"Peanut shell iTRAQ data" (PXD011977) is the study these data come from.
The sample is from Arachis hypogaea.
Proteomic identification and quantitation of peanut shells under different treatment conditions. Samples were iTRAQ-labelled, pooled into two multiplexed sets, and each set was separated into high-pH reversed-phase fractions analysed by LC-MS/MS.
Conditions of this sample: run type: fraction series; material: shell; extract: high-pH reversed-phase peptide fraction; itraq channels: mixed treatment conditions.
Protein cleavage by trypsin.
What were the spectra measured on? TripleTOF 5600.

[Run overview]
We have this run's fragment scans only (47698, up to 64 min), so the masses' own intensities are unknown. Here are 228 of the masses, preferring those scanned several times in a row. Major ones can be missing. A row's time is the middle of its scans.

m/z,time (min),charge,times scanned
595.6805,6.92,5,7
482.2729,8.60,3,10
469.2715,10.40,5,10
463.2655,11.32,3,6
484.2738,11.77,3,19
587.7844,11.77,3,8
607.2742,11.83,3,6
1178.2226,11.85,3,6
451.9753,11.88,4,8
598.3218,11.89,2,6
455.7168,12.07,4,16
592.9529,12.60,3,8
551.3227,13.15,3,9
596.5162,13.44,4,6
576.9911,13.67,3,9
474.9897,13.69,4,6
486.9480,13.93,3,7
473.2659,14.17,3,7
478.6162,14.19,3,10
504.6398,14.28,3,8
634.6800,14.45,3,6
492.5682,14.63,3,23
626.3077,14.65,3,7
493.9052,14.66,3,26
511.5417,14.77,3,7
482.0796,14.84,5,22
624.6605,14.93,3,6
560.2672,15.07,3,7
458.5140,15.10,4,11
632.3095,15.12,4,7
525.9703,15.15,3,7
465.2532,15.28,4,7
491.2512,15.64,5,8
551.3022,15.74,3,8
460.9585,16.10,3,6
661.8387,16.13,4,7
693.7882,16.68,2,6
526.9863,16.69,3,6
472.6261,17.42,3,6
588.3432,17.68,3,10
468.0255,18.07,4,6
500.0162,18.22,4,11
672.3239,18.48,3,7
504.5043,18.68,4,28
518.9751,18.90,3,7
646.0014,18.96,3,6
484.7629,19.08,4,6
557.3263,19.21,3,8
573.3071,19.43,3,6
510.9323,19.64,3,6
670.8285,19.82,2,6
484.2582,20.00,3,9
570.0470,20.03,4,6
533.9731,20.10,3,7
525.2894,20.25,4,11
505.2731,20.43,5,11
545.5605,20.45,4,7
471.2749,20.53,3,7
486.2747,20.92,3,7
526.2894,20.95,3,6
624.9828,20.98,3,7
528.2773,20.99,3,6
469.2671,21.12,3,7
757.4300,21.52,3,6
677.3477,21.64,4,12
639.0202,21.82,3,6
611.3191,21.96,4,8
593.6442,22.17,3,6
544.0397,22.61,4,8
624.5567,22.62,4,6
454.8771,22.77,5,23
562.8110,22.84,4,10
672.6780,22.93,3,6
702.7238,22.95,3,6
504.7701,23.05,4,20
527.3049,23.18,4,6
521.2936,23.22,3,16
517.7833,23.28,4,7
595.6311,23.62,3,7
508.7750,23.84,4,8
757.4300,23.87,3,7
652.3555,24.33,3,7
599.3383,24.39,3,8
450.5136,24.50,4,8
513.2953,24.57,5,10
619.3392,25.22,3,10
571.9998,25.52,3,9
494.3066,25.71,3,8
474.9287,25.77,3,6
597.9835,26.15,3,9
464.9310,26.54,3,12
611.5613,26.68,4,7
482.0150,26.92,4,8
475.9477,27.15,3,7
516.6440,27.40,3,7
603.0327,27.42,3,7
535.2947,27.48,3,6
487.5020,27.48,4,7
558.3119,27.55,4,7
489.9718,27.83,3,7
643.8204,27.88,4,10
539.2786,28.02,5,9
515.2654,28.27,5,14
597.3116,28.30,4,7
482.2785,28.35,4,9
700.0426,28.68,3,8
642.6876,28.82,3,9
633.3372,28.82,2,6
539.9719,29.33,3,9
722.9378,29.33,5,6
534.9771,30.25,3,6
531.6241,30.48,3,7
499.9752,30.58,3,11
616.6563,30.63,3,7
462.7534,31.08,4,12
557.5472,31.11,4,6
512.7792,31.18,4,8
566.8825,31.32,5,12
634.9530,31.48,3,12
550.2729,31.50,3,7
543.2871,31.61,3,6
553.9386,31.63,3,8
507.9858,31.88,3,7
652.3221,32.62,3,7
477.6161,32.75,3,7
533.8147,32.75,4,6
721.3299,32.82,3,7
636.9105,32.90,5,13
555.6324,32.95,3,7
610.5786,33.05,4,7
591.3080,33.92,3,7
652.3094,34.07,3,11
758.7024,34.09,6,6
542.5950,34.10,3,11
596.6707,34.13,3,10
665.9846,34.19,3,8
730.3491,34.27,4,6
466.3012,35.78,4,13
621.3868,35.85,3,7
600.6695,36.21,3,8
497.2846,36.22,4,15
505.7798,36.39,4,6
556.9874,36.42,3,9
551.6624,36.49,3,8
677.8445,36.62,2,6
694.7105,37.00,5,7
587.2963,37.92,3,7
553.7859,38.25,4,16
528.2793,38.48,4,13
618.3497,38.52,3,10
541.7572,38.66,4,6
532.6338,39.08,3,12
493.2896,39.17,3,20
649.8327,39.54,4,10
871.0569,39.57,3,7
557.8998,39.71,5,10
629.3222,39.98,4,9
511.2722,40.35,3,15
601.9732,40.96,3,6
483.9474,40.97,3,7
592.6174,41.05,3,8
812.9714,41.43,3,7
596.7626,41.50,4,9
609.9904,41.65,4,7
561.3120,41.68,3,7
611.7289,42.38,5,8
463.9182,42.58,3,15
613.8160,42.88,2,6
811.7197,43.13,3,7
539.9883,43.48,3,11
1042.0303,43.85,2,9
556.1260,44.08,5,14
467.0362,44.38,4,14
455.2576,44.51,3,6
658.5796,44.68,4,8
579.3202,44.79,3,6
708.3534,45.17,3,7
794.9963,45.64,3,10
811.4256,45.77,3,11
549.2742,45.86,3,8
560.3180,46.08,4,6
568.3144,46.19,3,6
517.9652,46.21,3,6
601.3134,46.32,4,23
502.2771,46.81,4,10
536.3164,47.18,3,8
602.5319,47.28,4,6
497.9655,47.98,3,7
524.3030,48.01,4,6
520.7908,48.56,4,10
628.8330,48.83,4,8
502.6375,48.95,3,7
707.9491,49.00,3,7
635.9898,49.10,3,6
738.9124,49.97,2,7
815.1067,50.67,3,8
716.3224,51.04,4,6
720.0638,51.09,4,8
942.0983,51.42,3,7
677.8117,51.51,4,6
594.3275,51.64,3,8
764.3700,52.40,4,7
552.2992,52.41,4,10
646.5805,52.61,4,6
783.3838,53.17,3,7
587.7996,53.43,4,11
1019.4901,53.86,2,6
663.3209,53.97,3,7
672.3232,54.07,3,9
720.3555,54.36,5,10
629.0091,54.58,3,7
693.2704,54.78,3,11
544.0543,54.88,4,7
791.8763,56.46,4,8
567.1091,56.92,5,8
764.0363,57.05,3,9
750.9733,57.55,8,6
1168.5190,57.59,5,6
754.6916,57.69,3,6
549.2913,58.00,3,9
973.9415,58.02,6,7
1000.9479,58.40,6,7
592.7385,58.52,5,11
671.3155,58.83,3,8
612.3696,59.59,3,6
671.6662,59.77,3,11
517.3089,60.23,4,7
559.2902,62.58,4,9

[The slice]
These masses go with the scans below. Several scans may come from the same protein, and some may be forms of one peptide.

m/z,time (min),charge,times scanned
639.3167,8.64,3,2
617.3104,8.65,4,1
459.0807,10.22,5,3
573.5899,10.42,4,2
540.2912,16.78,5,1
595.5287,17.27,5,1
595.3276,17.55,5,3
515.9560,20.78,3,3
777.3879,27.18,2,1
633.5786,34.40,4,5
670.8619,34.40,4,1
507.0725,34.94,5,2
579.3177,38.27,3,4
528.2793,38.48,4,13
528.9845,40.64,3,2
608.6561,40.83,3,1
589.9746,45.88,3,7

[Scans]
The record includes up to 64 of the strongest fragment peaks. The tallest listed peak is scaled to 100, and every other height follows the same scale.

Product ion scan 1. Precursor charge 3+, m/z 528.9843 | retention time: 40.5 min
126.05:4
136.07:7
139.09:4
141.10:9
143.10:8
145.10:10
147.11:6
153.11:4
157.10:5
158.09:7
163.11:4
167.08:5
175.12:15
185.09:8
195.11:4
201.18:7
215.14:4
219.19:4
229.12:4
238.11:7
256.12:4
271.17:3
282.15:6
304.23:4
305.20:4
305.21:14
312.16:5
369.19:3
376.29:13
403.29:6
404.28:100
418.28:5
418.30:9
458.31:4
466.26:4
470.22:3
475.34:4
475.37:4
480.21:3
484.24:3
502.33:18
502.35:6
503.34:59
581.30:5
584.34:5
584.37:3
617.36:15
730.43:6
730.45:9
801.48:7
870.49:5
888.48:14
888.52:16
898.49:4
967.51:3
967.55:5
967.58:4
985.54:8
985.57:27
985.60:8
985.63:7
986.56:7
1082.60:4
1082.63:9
Peaks accounted for:
157.10 int(PS-CO)
158.09 y1-NH3
167.08 int(PS-H2O)
175.12 y1
185.09 int(PS)
195.11 int(PP)
215.14 int(TL)
229.12 int(LD)
271.17 y2-NH3
305.21 whole tag
376.29 a1
404.28 b1
466.26 int(PPSAL)
475.34 a2
484.24 int(PSALD)
502.33 y4
503.34 b2
617.36 y5
730.45 y6
801.48 y7
870.49 y8-H2O
888.52 y8
967.55 y9-H2O
985.57 y9
986.56 y9 M+1
1082.63 y10
Possible peptides:
1. (itraq8)-VVPPSALDTLLR (99%)
Protein: Transmembrane protein (Ahy_B07g087629, A0A444YCL1)

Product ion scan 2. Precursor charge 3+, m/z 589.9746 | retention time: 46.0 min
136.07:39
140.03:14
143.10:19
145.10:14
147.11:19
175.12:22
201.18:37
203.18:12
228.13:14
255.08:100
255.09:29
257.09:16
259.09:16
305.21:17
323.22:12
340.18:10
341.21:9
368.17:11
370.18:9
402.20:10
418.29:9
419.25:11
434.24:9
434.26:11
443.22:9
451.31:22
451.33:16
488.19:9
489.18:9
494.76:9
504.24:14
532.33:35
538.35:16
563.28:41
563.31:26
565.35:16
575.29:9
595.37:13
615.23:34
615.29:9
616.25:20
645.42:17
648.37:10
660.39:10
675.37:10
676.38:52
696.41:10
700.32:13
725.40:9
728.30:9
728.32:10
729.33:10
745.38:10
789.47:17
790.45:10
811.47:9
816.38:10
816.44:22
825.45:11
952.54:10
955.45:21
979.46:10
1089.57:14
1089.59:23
Peaks accounted for:
136.07 immonium Y
175.12 y1
434.26 b1
504.24 y4
563.31 b2
615.29 y5-NH3
648.37 a3
676.38 b3
745.38 y6
789.47 b4
816.44 y7
952.54 b5
979.46 y8
Possible peptides:
1. (itraq8)-EELLYALQEAER (99%)
Protein: Chaperone protein ClpB1 (Ahy_A01g000191, A0A445EJN5)

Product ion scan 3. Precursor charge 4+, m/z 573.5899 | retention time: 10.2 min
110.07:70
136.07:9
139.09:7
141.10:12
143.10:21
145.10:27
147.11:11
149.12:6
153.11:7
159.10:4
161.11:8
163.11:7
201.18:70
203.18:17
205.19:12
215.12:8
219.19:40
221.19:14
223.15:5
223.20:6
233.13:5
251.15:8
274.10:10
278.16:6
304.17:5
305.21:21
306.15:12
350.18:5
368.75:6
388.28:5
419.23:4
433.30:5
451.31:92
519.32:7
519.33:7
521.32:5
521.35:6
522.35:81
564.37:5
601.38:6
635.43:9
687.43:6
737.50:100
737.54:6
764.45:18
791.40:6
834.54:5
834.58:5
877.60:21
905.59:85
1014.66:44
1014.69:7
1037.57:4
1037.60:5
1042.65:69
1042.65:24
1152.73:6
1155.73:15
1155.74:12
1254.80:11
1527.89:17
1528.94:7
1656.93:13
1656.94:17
Peaks accounted for:
110.07 immonium H
223.15 int(HL-CO)
251.15 int(HL)
274.10 int(TGD)
305.21 whole tag
306.15 int(PAH)
419.23 int(PAHL)
433.30 y1-H2O
451.31 y1
522.35 y2
635.43 y3
737.50 b1
764.45 precursor+++
834.54 b2
877.60 a3
905.59 b3
1014.66 a4
1037.57 y7
1042.65 b4
1155.74 b5
1254.80 b6
1527.89 b9
1656.94 b10
Possible peptides:
1. (itraq8)-K(itraq8)PAHLVTGDELAK(itraq8) (99%)
Protein: Tyrosinase copper-binding domain-containing protein (Ahy_B03g063277, A0A444ZWV1)

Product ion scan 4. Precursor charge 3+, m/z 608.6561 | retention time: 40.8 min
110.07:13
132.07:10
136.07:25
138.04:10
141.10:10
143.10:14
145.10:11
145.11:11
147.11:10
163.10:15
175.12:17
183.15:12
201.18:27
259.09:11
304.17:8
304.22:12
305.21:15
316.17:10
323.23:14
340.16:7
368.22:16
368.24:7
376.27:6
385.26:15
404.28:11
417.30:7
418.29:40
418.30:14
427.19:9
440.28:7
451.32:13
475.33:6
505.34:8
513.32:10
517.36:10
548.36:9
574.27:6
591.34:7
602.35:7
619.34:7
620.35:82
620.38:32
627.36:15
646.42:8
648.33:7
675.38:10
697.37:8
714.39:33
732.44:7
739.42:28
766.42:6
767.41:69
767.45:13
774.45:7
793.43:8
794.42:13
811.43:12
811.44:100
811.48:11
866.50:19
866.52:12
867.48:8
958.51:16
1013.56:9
Peaks accounted for:
175.12 y1
305.21 whole tag
340.16 int(NQP)
368.22 y3-NH3
385.26 y3
418.30 b1
427.19 int(PSNQ)
505.34 b2
513.32 y4
602.35 b3-H2O
620.35 b3
627.36 y5
697.37 y6-NH3
714.39 y6
739.42 a4
767.41 b4
793.43 y7-H2O
794.42 y7-NH3
811.44 y7
866.50 b5
958.51 y8
1013.56 b6
Possible peptides:
1. (itraq8)-ISDFVFPSNQPLR (99%)
Protein: Tyrosinase copper-binding domain-containing protein (Ahy_B03g063277, A0A444ZWV1)

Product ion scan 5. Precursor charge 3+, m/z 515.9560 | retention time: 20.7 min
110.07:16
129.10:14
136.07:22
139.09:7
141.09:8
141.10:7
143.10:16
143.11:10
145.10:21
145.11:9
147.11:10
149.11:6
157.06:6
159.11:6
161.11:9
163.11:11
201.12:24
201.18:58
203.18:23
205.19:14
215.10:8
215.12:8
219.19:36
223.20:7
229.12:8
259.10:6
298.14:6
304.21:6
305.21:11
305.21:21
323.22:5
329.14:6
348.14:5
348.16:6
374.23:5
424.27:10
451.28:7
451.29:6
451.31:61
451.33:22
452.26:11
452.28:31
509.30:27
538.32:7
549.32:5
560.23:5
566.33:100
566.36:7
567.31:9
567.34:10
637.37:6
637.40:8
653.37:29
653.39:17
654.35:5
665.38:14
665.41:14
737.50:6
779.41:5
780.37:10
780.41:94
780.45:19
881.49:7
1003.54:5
Peaks accounted for:
305.21 whole tag
329.14 int(GGVD)
424.27 a1
451.31 y1
452.28 b1
509.30 b2
538.32 a3
549.32 y2-NH3
566.33 b3
637.40 a4
653.37 y3
665.38 b4
780.41 b5
881.49 y5
Possible peptides:
1. (itraq8)-FGGVDLSDK(itraq8) (99%)
Protein: a variant or close relative of Tyrosinase copper-binding domain-containing protein (Ahy_B03g063277, A0A444ZWV1)

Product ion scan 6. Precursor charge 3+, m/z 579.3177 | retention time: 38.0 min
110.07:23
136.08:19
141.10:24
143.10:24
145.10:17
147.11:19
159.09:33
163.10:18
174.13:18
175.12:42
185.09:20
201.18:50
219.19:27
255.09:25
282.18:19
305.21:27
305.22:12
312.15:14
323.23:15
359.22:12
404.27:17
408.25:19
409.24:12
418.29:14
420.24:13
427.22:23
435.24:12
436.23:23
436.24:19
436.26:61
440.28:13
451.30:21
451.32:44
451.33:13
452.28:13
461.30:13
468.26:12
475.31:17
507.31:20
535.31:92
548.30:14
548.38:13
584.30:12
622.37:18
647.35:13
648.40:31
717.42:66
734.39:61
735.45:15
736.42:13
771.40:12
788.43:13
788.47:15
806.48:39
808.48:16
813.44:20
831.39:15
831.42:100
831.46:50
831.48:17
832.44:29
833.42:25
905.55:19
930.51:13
Peaks accounted for:
175.12 y1
408.25 a1
427.22 int(PSIE)
436.26 b1
507.31 a2
535.31 b2
647.35 y5
648.40 b3
717.42 b4-H2O
734.39 y6
735.45 b4
788.47 b5-H2O
806.48 b5
813.44 y7-H2O
831.42 y7
832.44 y7 M+1
905.55 b6
930.51 y8
Possible peptides:
1. (itraq8)-MVISAVPSIEMVR (99%)
Protein: glutamate-1-semialdehyde 2,1-aminomutase (Ahy_A03g016588, A0A445E3R9)

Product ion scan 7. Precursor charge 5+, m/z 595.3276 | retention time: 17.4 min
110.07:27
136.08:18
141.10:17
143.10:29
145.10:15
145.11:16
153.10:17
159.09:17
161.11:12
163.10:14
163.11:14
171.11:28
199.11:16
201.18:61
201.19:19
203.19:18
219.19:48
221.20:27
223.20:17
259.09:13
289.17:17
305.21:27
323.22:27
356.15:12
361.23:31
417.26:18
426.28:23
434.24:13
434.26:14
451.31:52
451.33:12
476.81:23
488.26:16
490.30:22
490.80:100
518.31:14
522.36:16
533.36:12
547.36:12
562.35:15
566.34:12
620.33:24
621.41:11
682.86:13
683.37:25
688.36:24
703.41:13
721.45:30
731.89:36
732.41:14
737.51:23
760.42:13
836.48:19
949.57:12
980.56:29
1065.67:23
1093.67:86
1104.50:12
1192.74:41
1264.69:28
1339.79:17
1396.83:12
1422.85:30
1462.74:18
Peaks accounted for:
305.21 whole tag
361.23 y3++
417.26 b2-H2O++
426.28 b2++
451.31 y1
490.80 b3++
547.36 b4++
682.86 y9++
721.45 y3
737.51 b1
980.56 b3
1065.67 a4
1093.67 b4
1192.74 b5
1339.79 b6
1422.85 b7-H2O
Possible peptides:
1. (itraq8)-K(itraq8)NEIVFTAPTGEEINNRK(itraq8) (99%)
Protein: a variant or close relative of MBD domain-containing protein (Ahy_B01g055378, A0A445AW10)

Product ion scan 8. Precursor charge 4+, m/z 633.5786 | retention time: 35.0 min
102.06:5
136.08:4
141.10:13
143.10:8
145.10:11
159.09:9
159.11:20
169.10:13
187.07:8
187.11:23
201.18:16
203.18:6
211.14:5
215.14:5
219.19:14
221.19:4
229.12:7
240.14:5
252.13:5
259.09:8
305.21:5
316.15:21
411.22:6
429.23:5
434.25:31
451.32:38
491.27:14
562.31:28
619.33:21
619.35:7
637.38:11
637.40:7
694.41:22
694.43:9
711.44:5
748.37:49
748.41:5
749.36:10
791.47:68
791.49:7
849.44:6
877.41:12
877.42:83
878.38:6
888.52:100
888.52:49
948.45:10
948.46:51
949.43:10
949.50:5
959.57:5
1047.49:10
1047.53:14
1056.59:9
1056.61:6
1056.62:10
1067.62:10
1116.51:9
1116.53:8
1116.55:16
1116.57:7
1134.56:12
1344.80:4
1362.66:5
Peaks accounted for:
102.06 immonium E
141.10 int(PA-CO)
159.09 immonium W
159.11 int(VS-CO)
169.10 int(PA)
187.07 int(GE)
187.11 int(VS)
211.14 int(LP)
229.12 int(VE)
252.13 int(PPG)
259.09 int(EE)
305.21 whole tag
316.15 int(SVE)
411.22 int(ELPA)
429.23 int(SVEL)
434.25 b1
451.32 y1
491.27 b2
562.31 b3
619.33 b4
637.40 y2
694.41 y3
748.37 b5
791.47 y4
877.42 b6
888.52 y5
948.46 b7
959.57 y6
1047.53 b8
1056.61 y7
1116.55 b9-H2O
1134.56 b9
1362.66 b11
Possible peptides:
1. (itraq8)-EGAGEEAVSVELPAPPGWK(itraq8) (99%)
Protein: MBD domain-containing protein (Ahy_B01g055378, A0A445AW10)

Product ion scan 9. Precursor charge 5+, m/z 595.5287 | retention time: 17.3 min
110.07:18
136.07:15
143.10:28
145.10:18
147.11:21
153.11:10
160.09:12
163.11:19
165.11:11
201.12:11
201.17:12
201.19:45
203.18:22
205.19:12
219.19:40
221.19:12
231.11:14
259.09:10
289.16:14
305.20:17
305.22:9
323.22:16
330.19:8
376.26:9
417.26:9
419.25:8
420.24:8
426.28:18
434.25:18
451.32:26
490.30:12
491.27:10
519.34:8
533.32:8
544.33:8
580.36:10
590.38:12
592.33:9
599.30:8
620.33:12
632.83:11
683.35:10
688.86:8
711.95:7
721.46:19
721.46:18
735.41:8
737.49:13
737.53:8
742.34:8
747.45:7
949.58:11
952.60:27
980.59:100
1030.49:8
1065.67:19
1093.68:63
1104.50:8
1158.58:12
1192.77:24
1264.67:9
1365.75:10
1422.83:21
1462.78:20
Relative to scan 7, this peptide measures about 1.01 Da heavier. Shared peaks include scan 7's b2++, b4, y1 and y3. Moved by the same mass, divided by the ion's charge: scan 7's y9++ to 683.35.
Peaks accounted for:
426.28 b2++
451.32 y1
590.38 y2-NH3
632.83 y8++
683.35 y9++
711.95 b7-H2O++
721.46 y3
737.53 b1
747.45 b8-H2O++
949.58 y5
952.60 a3
980.59 b3
1065.67 a4
1093.68 b4
1192.77 b5
1264.67 y8
1365.75 y9
1422.83 b7-H2O
1462.78 y10
Possible peptides:
1. (itraq8)-K(itraq8)NEIVFTAPTGEEIN(deam)NRK(itraq8) (90%)
Protein: a variant or close relative of MBD domain-containing protein (Ahy_B01g055378, A0A445AW10)

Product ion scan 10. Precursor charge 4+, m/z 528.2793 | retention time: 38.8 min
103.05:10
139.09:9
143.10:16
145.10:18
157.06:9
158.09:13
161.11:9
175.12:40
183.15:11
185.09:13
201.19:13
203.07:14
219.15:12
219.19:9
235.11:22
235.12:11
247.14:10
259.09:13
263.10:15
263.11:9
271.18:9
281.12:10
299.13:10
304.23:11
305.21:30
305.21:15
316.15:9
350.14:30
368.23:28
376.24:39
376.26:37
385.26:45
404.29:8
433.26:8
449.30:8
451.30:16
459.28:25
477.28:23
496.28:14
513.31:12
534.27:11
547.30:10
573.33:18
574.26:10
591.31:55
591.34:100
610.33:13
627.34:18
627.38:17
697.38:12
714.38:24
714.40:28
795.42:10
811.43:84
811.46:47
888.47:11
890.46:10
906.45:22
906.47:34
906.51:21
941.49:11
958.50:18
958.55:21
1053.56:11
Compared with scan 4, this peptide measures about 286.14 Da heavier. Recurring here: that scan's y1, y3, y4, y5, y6, y7 and y8. Moved by the same mass: that scan's b3 to 906.47 (b6 here), b4 to 1053.56 (b7 here).
Peaks accounted for:
158.09 y1-NH3
175.12 y1
185.09 int(PS)
203.07 int(SD)
219.15 int(FV-CO)
235.11 int(DF-CO)
247.14 int(FV)
263.10 int(DF)
271.18 y2-NH3
281.12 int(PSN-H2O)
299.13 int(PSN)
305.21 whole tag
350.14 int(SDF)
368.23 y3-NH3
376.26 b1
385.26 y3
449.30 a2
459.28 b2-H2O
477.28 b2
496.28 y4-NH3
513.31 y4
573.33 b3-H2O
591.34 b3
610.33 y5-NH3
627.34 y5
714.38 y6
811.43 y7
888.47 b6-H2O
906.47 b6
941.49 y8-NH3
958.50 y8
1053.56 b7
Possible peptides:
1. (itraq8)-ATNISDFVFPSNQPLR (99%)
Protein: Tyrosinase copper-binding domain-containing protein (Ahy_B03g063277, A0A444ZWV1)

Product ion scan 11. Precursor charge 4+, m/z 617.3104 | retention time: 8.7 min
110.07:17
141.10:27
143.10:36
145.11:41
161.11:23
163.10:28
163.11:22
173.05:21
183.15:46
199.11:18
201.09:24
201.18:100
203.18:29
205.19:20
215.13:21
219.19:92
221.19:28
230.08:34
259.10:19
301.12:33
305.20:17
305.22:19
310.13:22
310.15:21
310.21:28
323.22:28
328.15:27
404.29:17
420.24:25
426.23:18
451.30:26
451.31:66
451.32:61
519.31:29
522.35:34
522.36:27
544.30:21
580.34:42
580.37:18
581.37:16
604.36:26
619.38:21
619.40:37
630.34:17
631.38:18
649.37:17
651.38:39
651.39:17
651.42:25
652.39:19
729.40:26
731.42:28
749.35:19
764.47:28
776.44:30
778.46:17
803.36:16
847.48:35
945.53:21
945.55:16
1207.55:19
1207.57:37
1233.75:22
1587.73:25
Peaks accounted for:
173.05 b2
230.08 b3
301.12 b4
451.32 y1
580.37 y2
630.34 y9++
651.39 y3
764.47 y4
803.36 b13++
945.55 y12-H2O++
1207.57 b9
1587.73 b13-H2O
Possible peptides:
1. DGGAEESEK(itraq8)PETAPIAEK(itraq8) (99%)
Protein: MBD domain-containing protein (Ahy_B01g055378, A0A445AW10)

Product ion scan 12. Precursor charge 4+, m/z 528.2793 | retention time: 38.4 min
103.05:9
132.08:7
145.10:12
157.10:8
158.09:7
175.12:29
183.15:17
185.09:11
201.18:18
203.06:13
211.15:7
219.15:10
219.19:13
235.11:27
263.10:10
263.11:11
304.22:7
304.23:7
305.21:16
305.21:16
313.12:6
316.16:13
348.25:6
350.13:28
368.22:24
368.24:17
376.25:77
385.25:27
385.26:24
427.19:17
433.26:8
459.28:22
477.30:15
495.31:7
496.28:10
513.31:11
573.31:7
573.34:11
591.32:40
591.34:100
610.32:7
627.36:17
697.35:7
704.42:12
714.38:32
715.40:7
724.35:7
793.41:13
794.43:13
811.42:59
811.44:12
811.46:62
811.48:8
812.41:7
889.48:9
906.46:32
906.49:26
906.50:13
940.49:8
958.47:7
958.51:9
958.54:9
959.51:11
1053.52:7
The same precursor as scan 10 and at about the same time. The peaks in common include that scan's b6, y1, y3, y4, y5, y6, y7 and y8.
Peaks accounted for:
157.10 int(PS-CO)
158.09 y1-NH3
175.12 y1
183.15 int(PL-CO)
185.09 int(PS)
203.06 int(SD)
211.15 int(PL)
235.11 int(DF-CO)
263.11 int(DF)
305.21 whole tag
348.25 a1
350.13 int(SDF)
368.22 y3-NH3
376.25 b1
385.26 y3
427.19 int(PSNQ)
459.28 b2-H2O
477.30 b2
495.31 y4-H2O
496.28 y4-NH3
513.31 y4
573.34 b3-H2O
591.34 b3
610.32 y5-NH3
627.36 y5
697.35 y6-NH3
704.42 b4
714.38 y6
793.41 y7-H2O
794.43 y7-NH3
811.44 y7
906.49 b6
940.49 y8-H2O
958.51 y8
959.51 y8 M+1
Possible peptides:
1. (itraq8)-ATNISDFVFPSNQPLR (99%)
Protein: Tyrosinase copper-binding domain-containing protein (Ahy_B03g063277, A0A444ZWV1)

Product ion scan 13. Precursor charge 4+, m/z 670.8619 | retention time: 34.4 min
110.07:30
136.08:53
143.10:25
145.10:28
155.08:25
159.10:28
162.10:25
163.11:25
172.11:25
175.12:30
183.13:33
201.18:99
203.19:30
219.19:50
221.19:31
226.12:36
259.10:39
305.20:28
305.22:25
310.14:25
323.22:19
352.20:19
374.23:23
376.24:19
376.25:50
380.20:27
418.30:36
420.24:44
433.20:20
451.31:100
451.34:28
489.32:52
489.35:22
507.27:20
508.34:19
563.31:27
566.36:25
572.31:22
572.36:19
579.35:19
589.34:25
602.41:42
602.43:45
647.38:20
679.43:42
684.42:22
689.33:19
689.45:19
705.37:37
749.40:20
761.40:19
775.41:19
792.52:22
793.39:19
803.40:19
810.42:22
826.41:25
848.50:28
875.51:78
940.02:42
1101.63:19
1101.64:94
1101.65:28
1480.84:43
Peaks accounted for:
310.14 int(PPD)
376.25 b1
451.31 y1
489.35 b2
566.36 y2
602.41 b3
679.43 y3
689.45 b4
792.52 y4
875.51 b6
1101.64 y7
1480.84 y11
Possible peptides:
1. (itraq8)-ALISGEPVEPGPQPPDLLDK(itraq8) (99%)
Protein: Neutral ceramidase (Ahy_B01g051935, A0A445AND4)

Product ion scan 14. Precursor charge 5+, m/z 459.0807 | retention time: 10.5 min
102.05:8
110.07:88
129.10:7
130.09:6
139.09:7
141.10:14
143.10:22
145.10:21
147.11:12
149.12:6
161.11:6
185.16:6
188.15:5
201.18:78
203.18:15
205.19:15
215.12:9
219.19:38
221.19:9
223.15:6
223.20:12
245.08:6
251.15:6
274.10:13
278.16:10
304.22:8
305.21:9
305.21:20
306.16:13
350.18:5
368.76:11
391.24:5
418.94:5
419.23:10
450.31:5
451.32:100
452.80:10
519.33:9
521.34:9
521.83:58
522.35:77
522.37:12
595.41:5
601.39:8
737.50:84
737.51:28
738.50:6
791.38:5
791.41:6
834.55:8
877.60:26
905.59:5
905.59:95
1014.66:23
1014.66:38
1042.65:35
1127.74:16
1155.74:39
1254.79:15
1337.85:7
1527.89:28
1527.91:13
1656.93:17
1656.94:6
The same neutral mass as scan 3, in a different charge state and at about the same time. Recurring here: scan 3's b3, b4, b5, b6, b9, b10, y1 and y2.
Peaks accounted for:
102.05 immonium E
110.07 immonium H
223.15 int(HL-CO)
245.08 int(DE)
251.15 int(HL)
274.10 int(TGD)
278.16 y10^5
305.21 whole tag
306.16 int(PAH)
418.94 b6+++
419.23 int(PAHL)
451.32 y1
521.83 b4++
522.35 y2
737.51 b1
834.55 b2
877.60 a3
905.59 b3
1014.66 a4
1042.65 b4
1127.74 a5
1155.74 b5
1254.79 b6
1337.85 b7-H2O
1527.91 b9
1656.94 b10
Possible peptides:
1. (itraq8)-K(itraq8)PAHLVTGDELAK(itraq8) (99%)
Protein: Tyrosinase copper-binding domain-containing protein (Ahy_B03g063277, A0A444ZWV1)

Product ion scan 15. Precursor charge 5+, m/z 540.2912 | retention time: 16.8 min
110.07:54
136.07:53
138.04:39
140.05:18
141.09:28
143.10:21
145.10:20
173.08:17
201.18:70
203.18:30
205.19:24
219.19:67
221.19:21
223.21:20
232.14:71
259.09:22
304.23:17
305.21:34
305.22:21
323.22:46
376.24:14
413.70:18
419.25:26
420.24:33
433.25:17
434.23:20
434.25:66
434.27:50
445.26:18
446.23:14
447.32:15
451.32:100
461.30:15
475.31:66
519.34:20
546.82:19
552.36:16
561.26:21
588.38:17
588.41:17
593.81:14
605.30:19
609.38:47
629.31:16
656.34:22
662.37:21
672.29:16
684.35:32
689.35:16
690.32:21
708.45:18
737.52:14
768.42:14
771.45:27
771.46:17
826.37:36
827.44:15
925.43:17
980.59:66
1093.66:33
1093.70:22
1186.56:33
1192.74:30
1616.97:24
Peaks accounted for:
305.22 whole tag
445.26 y3
588.38 b5-NH3++
593.81 y10++
629.31 y11++
656.34 y5-NH3
737.52 b1
980.59 b3
1093.70 b4
1186.56 y10
1192.74 b5
Possible peptides:
1. (itraq8)-K(itraq8)NEIVFTAPTGEEIN(deam)NRR (55%)
Protein: MBD domain-containing protein (Ahy_B01g055378, A0A445AW10), if the peptide is right

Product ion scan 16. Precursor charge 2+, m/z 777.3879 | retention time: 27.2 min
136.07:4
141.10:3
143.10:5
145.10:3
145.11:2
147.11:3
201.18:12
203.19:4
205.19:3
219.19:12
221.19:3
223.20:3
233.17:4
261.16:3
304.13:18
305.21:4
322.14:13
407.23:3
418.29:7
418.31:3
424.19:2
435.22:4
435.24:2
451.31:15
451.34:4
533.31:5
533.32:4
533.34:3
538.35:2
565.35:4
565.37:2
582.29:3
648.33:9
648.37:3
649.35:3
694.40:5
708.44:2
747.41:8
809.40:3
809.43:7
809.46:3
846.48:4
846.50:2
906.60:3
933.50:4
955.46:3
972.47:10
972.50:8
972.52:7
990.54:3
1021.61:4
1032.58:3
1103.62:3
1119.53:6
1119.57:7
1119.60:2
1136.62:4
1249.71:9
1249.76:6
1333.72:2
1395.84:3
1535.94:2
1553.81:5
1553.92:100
Peaks accounted for:
136.07 immonium Y
304.13 b3-H2O
322.14 b3
407.23 a4
435.22 b4
451.31 y1
565.37 y2
582.29 b5
694.40 y3
809.43 y4
955.46 y5-NH3
972.50 y5
1119.57 y6
Possible peptides:
1. SSFLFYDENK(itraq8) (99%)
Protein: Tyrosinase copper-binding domain-containing protein (Ahy_B03g063277, A0A444ZWV1)

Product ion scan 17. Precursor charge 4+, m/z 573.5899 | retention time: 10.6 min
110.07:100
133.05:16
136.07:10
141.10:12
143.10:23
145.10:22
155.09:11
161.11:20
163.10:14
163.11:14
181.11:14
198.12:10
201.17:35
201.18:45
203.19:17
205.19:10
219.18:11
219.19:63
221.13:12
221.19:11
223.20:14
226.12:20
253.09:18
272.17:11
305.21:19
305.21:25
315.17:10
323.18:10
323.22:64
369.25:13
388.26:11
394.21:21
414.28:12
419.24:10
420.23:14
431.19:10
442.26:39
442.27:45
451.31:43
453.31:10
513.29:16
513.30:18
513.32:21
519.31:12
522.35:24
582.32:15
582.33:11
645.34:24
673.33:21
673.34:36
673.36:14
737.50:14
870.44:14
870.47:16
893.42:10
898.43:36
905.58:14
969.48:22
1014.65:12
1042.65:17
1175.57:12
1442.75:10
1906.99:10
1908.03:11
Same precursor as scan 3 and at about the same time. The peaks in common include scan 3's b1, b3, b4, y1 and y2.
Peaks accounted for:
110.07 immonium H
305.21 whole tag
369.25 b1++
451.31 y1
453.31 b3++
513.32 b4-NH3++
519.31 y7++
522.35 y2
737.50 b1
905.58 b3
1014.65 a4
1042.65 b4
Possible peptides:
1. (itraq8)-K(itraq8)PAHLVTGDELAK(itraq8) (99%)
Protein: Tyrosinase copper-binding domain-containing protein (Ahy_B03g063277, A0A444ZWV1)

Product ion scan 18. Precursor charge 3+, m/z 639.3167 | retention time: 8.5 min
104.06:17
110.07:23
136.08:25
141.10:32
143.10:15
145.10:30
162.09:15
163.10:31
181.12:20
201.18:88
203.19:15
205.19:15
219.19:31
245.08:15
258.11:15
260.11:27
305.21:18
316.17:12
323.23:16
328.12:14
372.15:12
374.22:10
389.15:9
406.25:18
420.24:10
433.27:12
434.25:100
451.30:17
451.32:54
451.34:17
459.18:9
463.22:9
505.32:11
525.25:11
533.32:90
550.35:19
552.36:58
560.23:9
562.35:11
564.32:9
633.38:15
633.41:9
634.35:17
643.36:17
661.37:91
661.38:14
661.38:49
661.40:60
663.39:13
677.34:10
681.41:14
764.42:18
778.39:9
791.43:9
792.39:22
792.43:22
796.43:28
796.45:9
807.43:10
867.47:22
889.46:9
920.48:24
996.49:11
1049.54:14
Peaks accounted for:
104.06 immonium M
305.21 whole tag
389.15 int(MQE)
406.25 a1
434.25 b1
451.32 y1
505.32 a2
533.32 b2
552.36 y2
633.38 a3
643.36 b3-H2O
661.38 b3
663.39 y3-H2O
681.41 y3
764.42 a4
778.39 y4-H2O
792.43 b4
796.43 y4
867.47 y5
920.48 b5
996.49 y6
1049.54 b6
Possible peptides:
1. (itraq8)-EVQMQEADETK(itraq8) (99%)
Protein: MBD domain-containing protein (Ahy_B01g055378, A0A445AW10)

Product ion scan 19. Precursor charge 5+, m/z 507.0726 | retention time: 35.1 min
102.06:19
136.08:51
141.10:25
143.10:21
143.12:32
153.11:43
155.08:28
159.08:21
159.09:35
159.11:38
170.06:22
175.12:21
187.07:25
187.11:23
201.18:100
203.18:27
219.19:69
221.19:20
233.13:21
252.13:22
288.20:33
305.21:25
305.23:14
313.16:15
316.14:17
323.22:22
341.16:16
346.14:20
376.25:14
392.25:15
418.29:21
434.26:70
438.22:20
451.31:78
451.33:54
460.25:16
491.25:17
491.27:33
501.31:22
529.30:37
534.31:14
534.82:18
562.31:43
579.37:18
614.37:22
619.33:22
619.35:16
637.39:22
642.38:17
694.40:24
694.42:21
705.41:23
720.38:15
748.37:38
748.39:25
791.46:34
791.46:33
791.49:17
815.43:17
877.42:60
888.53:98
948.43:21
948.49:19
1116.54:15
Same neutral mass as scan 8, in a different charge state and at about the same time. Recurring here: scan 8's b4, b5, b6, y1, y2, y3, y4 and y5.
Peaks accounted for:
102.06 immonium E
159.09 immonium W
252.13 int(PPG)
305.21 whole tag
434.26 b1
451.31 y1
491.27 b2
534.31 a3
562.31 b3
619.33 b4
637.39 y2
694.42 y3
720.38 a5
748.37 b5
791.46 y4
877.42 b6
888.53 y5
948.43 b7
948.49 y15-NH3++
1116.54 b9-H2O
Possible peptides:
1. (itraq8)-EGAGEEAVSVELPAPPGWK(itraq8) (99%)
Protein: MBD domain-containing protein (Ahy_B01g055378, A0A445AW10)

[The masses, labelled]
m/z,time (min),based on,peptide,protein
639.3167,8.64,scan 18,(itraq8)-EVQMQEADETK(itraq8),MBD domain-containing protein (A0A445AW10)
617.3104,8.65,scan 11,DGGAEESEK(itraq8)PETAPIAEK(itraq8),MBD domain-containing protein (A0A445AW10)
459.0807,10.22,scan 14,(itraq8)-K(itraq8)PAHLVTGDELAK(itraq8),Tyrosinase copper-binding domain-containing protein (A0A444ZWV1)
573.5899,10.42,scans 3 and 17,(itraq8)-K(itraq8)PAHLVTGDELAK(itraq8),Tyrosinase copper-binding domain-containing protein (A0A444ZWV1)
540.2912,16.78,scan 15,(itraq8)-K(itraq8)NEIVFTAPTGEEIN(deam)NRR (uncertain),"MBD domain-containing protein (A0A445AW10), if the peptide is right"
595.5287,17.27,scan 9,(itraq8)-K(itraq8)NEIVFTAPTGEEIN(deam)NRK(itraq8),a variant or close relative of MBD domain-containing protein (A0A445AW10)
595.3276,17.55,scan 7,(itraq8)-K(itraq8)NEIVFTAPTGEEINNRK(itraq8),a variant or close relative of MBD domain-containing protein (A0A445AW10)
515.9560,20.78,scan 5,(itraq8)-FGGVDLSDK(itraq8),a variant or close relative of Tyrosinase copper-binding domain-containing protein (A0A444ZWV1)
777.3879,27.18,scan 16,SSFLFYDENK(itraq8),Tyrosinase copper-binding domain-containing protein (A0A444ZWV1)
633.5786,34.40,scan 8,(itraq8)-EGAGEEAVSVELPAPPGWK(itraq8),MBD domain-containing protein (A0A445AW10)
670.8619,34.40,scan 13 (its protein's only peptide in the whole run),(itraq8)-ALISGEPVEPGPQPPDLLDK(itraq8),Neutral ceramidase (A0A445AND4) (rests on one peptide)
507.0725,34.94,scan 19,(itraq8)-EGAGEEAVSVELPAPPGWK(itraq8),MBD domain-containing protein (A0A445AW10)
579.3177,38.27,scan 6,(itraq8)-MVISAVPSIEMVR,"glutamate-1-semialdehyde 2,1-aminomutase (A0A445E3R9)"
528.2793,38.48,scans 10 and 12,(itraq8)-ATNISDFVFPSNQPLR,Tyrosinase copper-binding domain-containing protein (A0A444ZWV1)
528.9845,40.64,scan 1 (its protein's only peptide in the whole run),(itraq8)-VVPPSALDTLLR,Transmembrane protein (A0A444YCL1) (rests on one peptide)
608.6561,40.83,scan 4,(itraq8)-ISDFVFPSNQPLR,Tyrosinase copper-binding domain-containing protein (A0A444ZWV1)
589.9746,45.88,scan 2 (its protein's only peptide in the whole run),(itraq8)-EELLYALQEAER,Chaperone protein ClpB1 (A0A445EJN5) (rests on one peptide)

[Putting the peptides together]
- Scans 3, 4, 5, 10, 12, 14, 16 and 17: 5 peptides of Tyrosinase copper-binding domain-containing protein (Ahy_B03g063277, A0A444ZWV1) or of its close relatives.
- Scans 7, 8, 9, 11, 18 and 19: 4 peptides of MBD domain-containing protein (Ahy_B01g055378, A0A445AW10) or of its close relatives. Scan 15 may belong here too.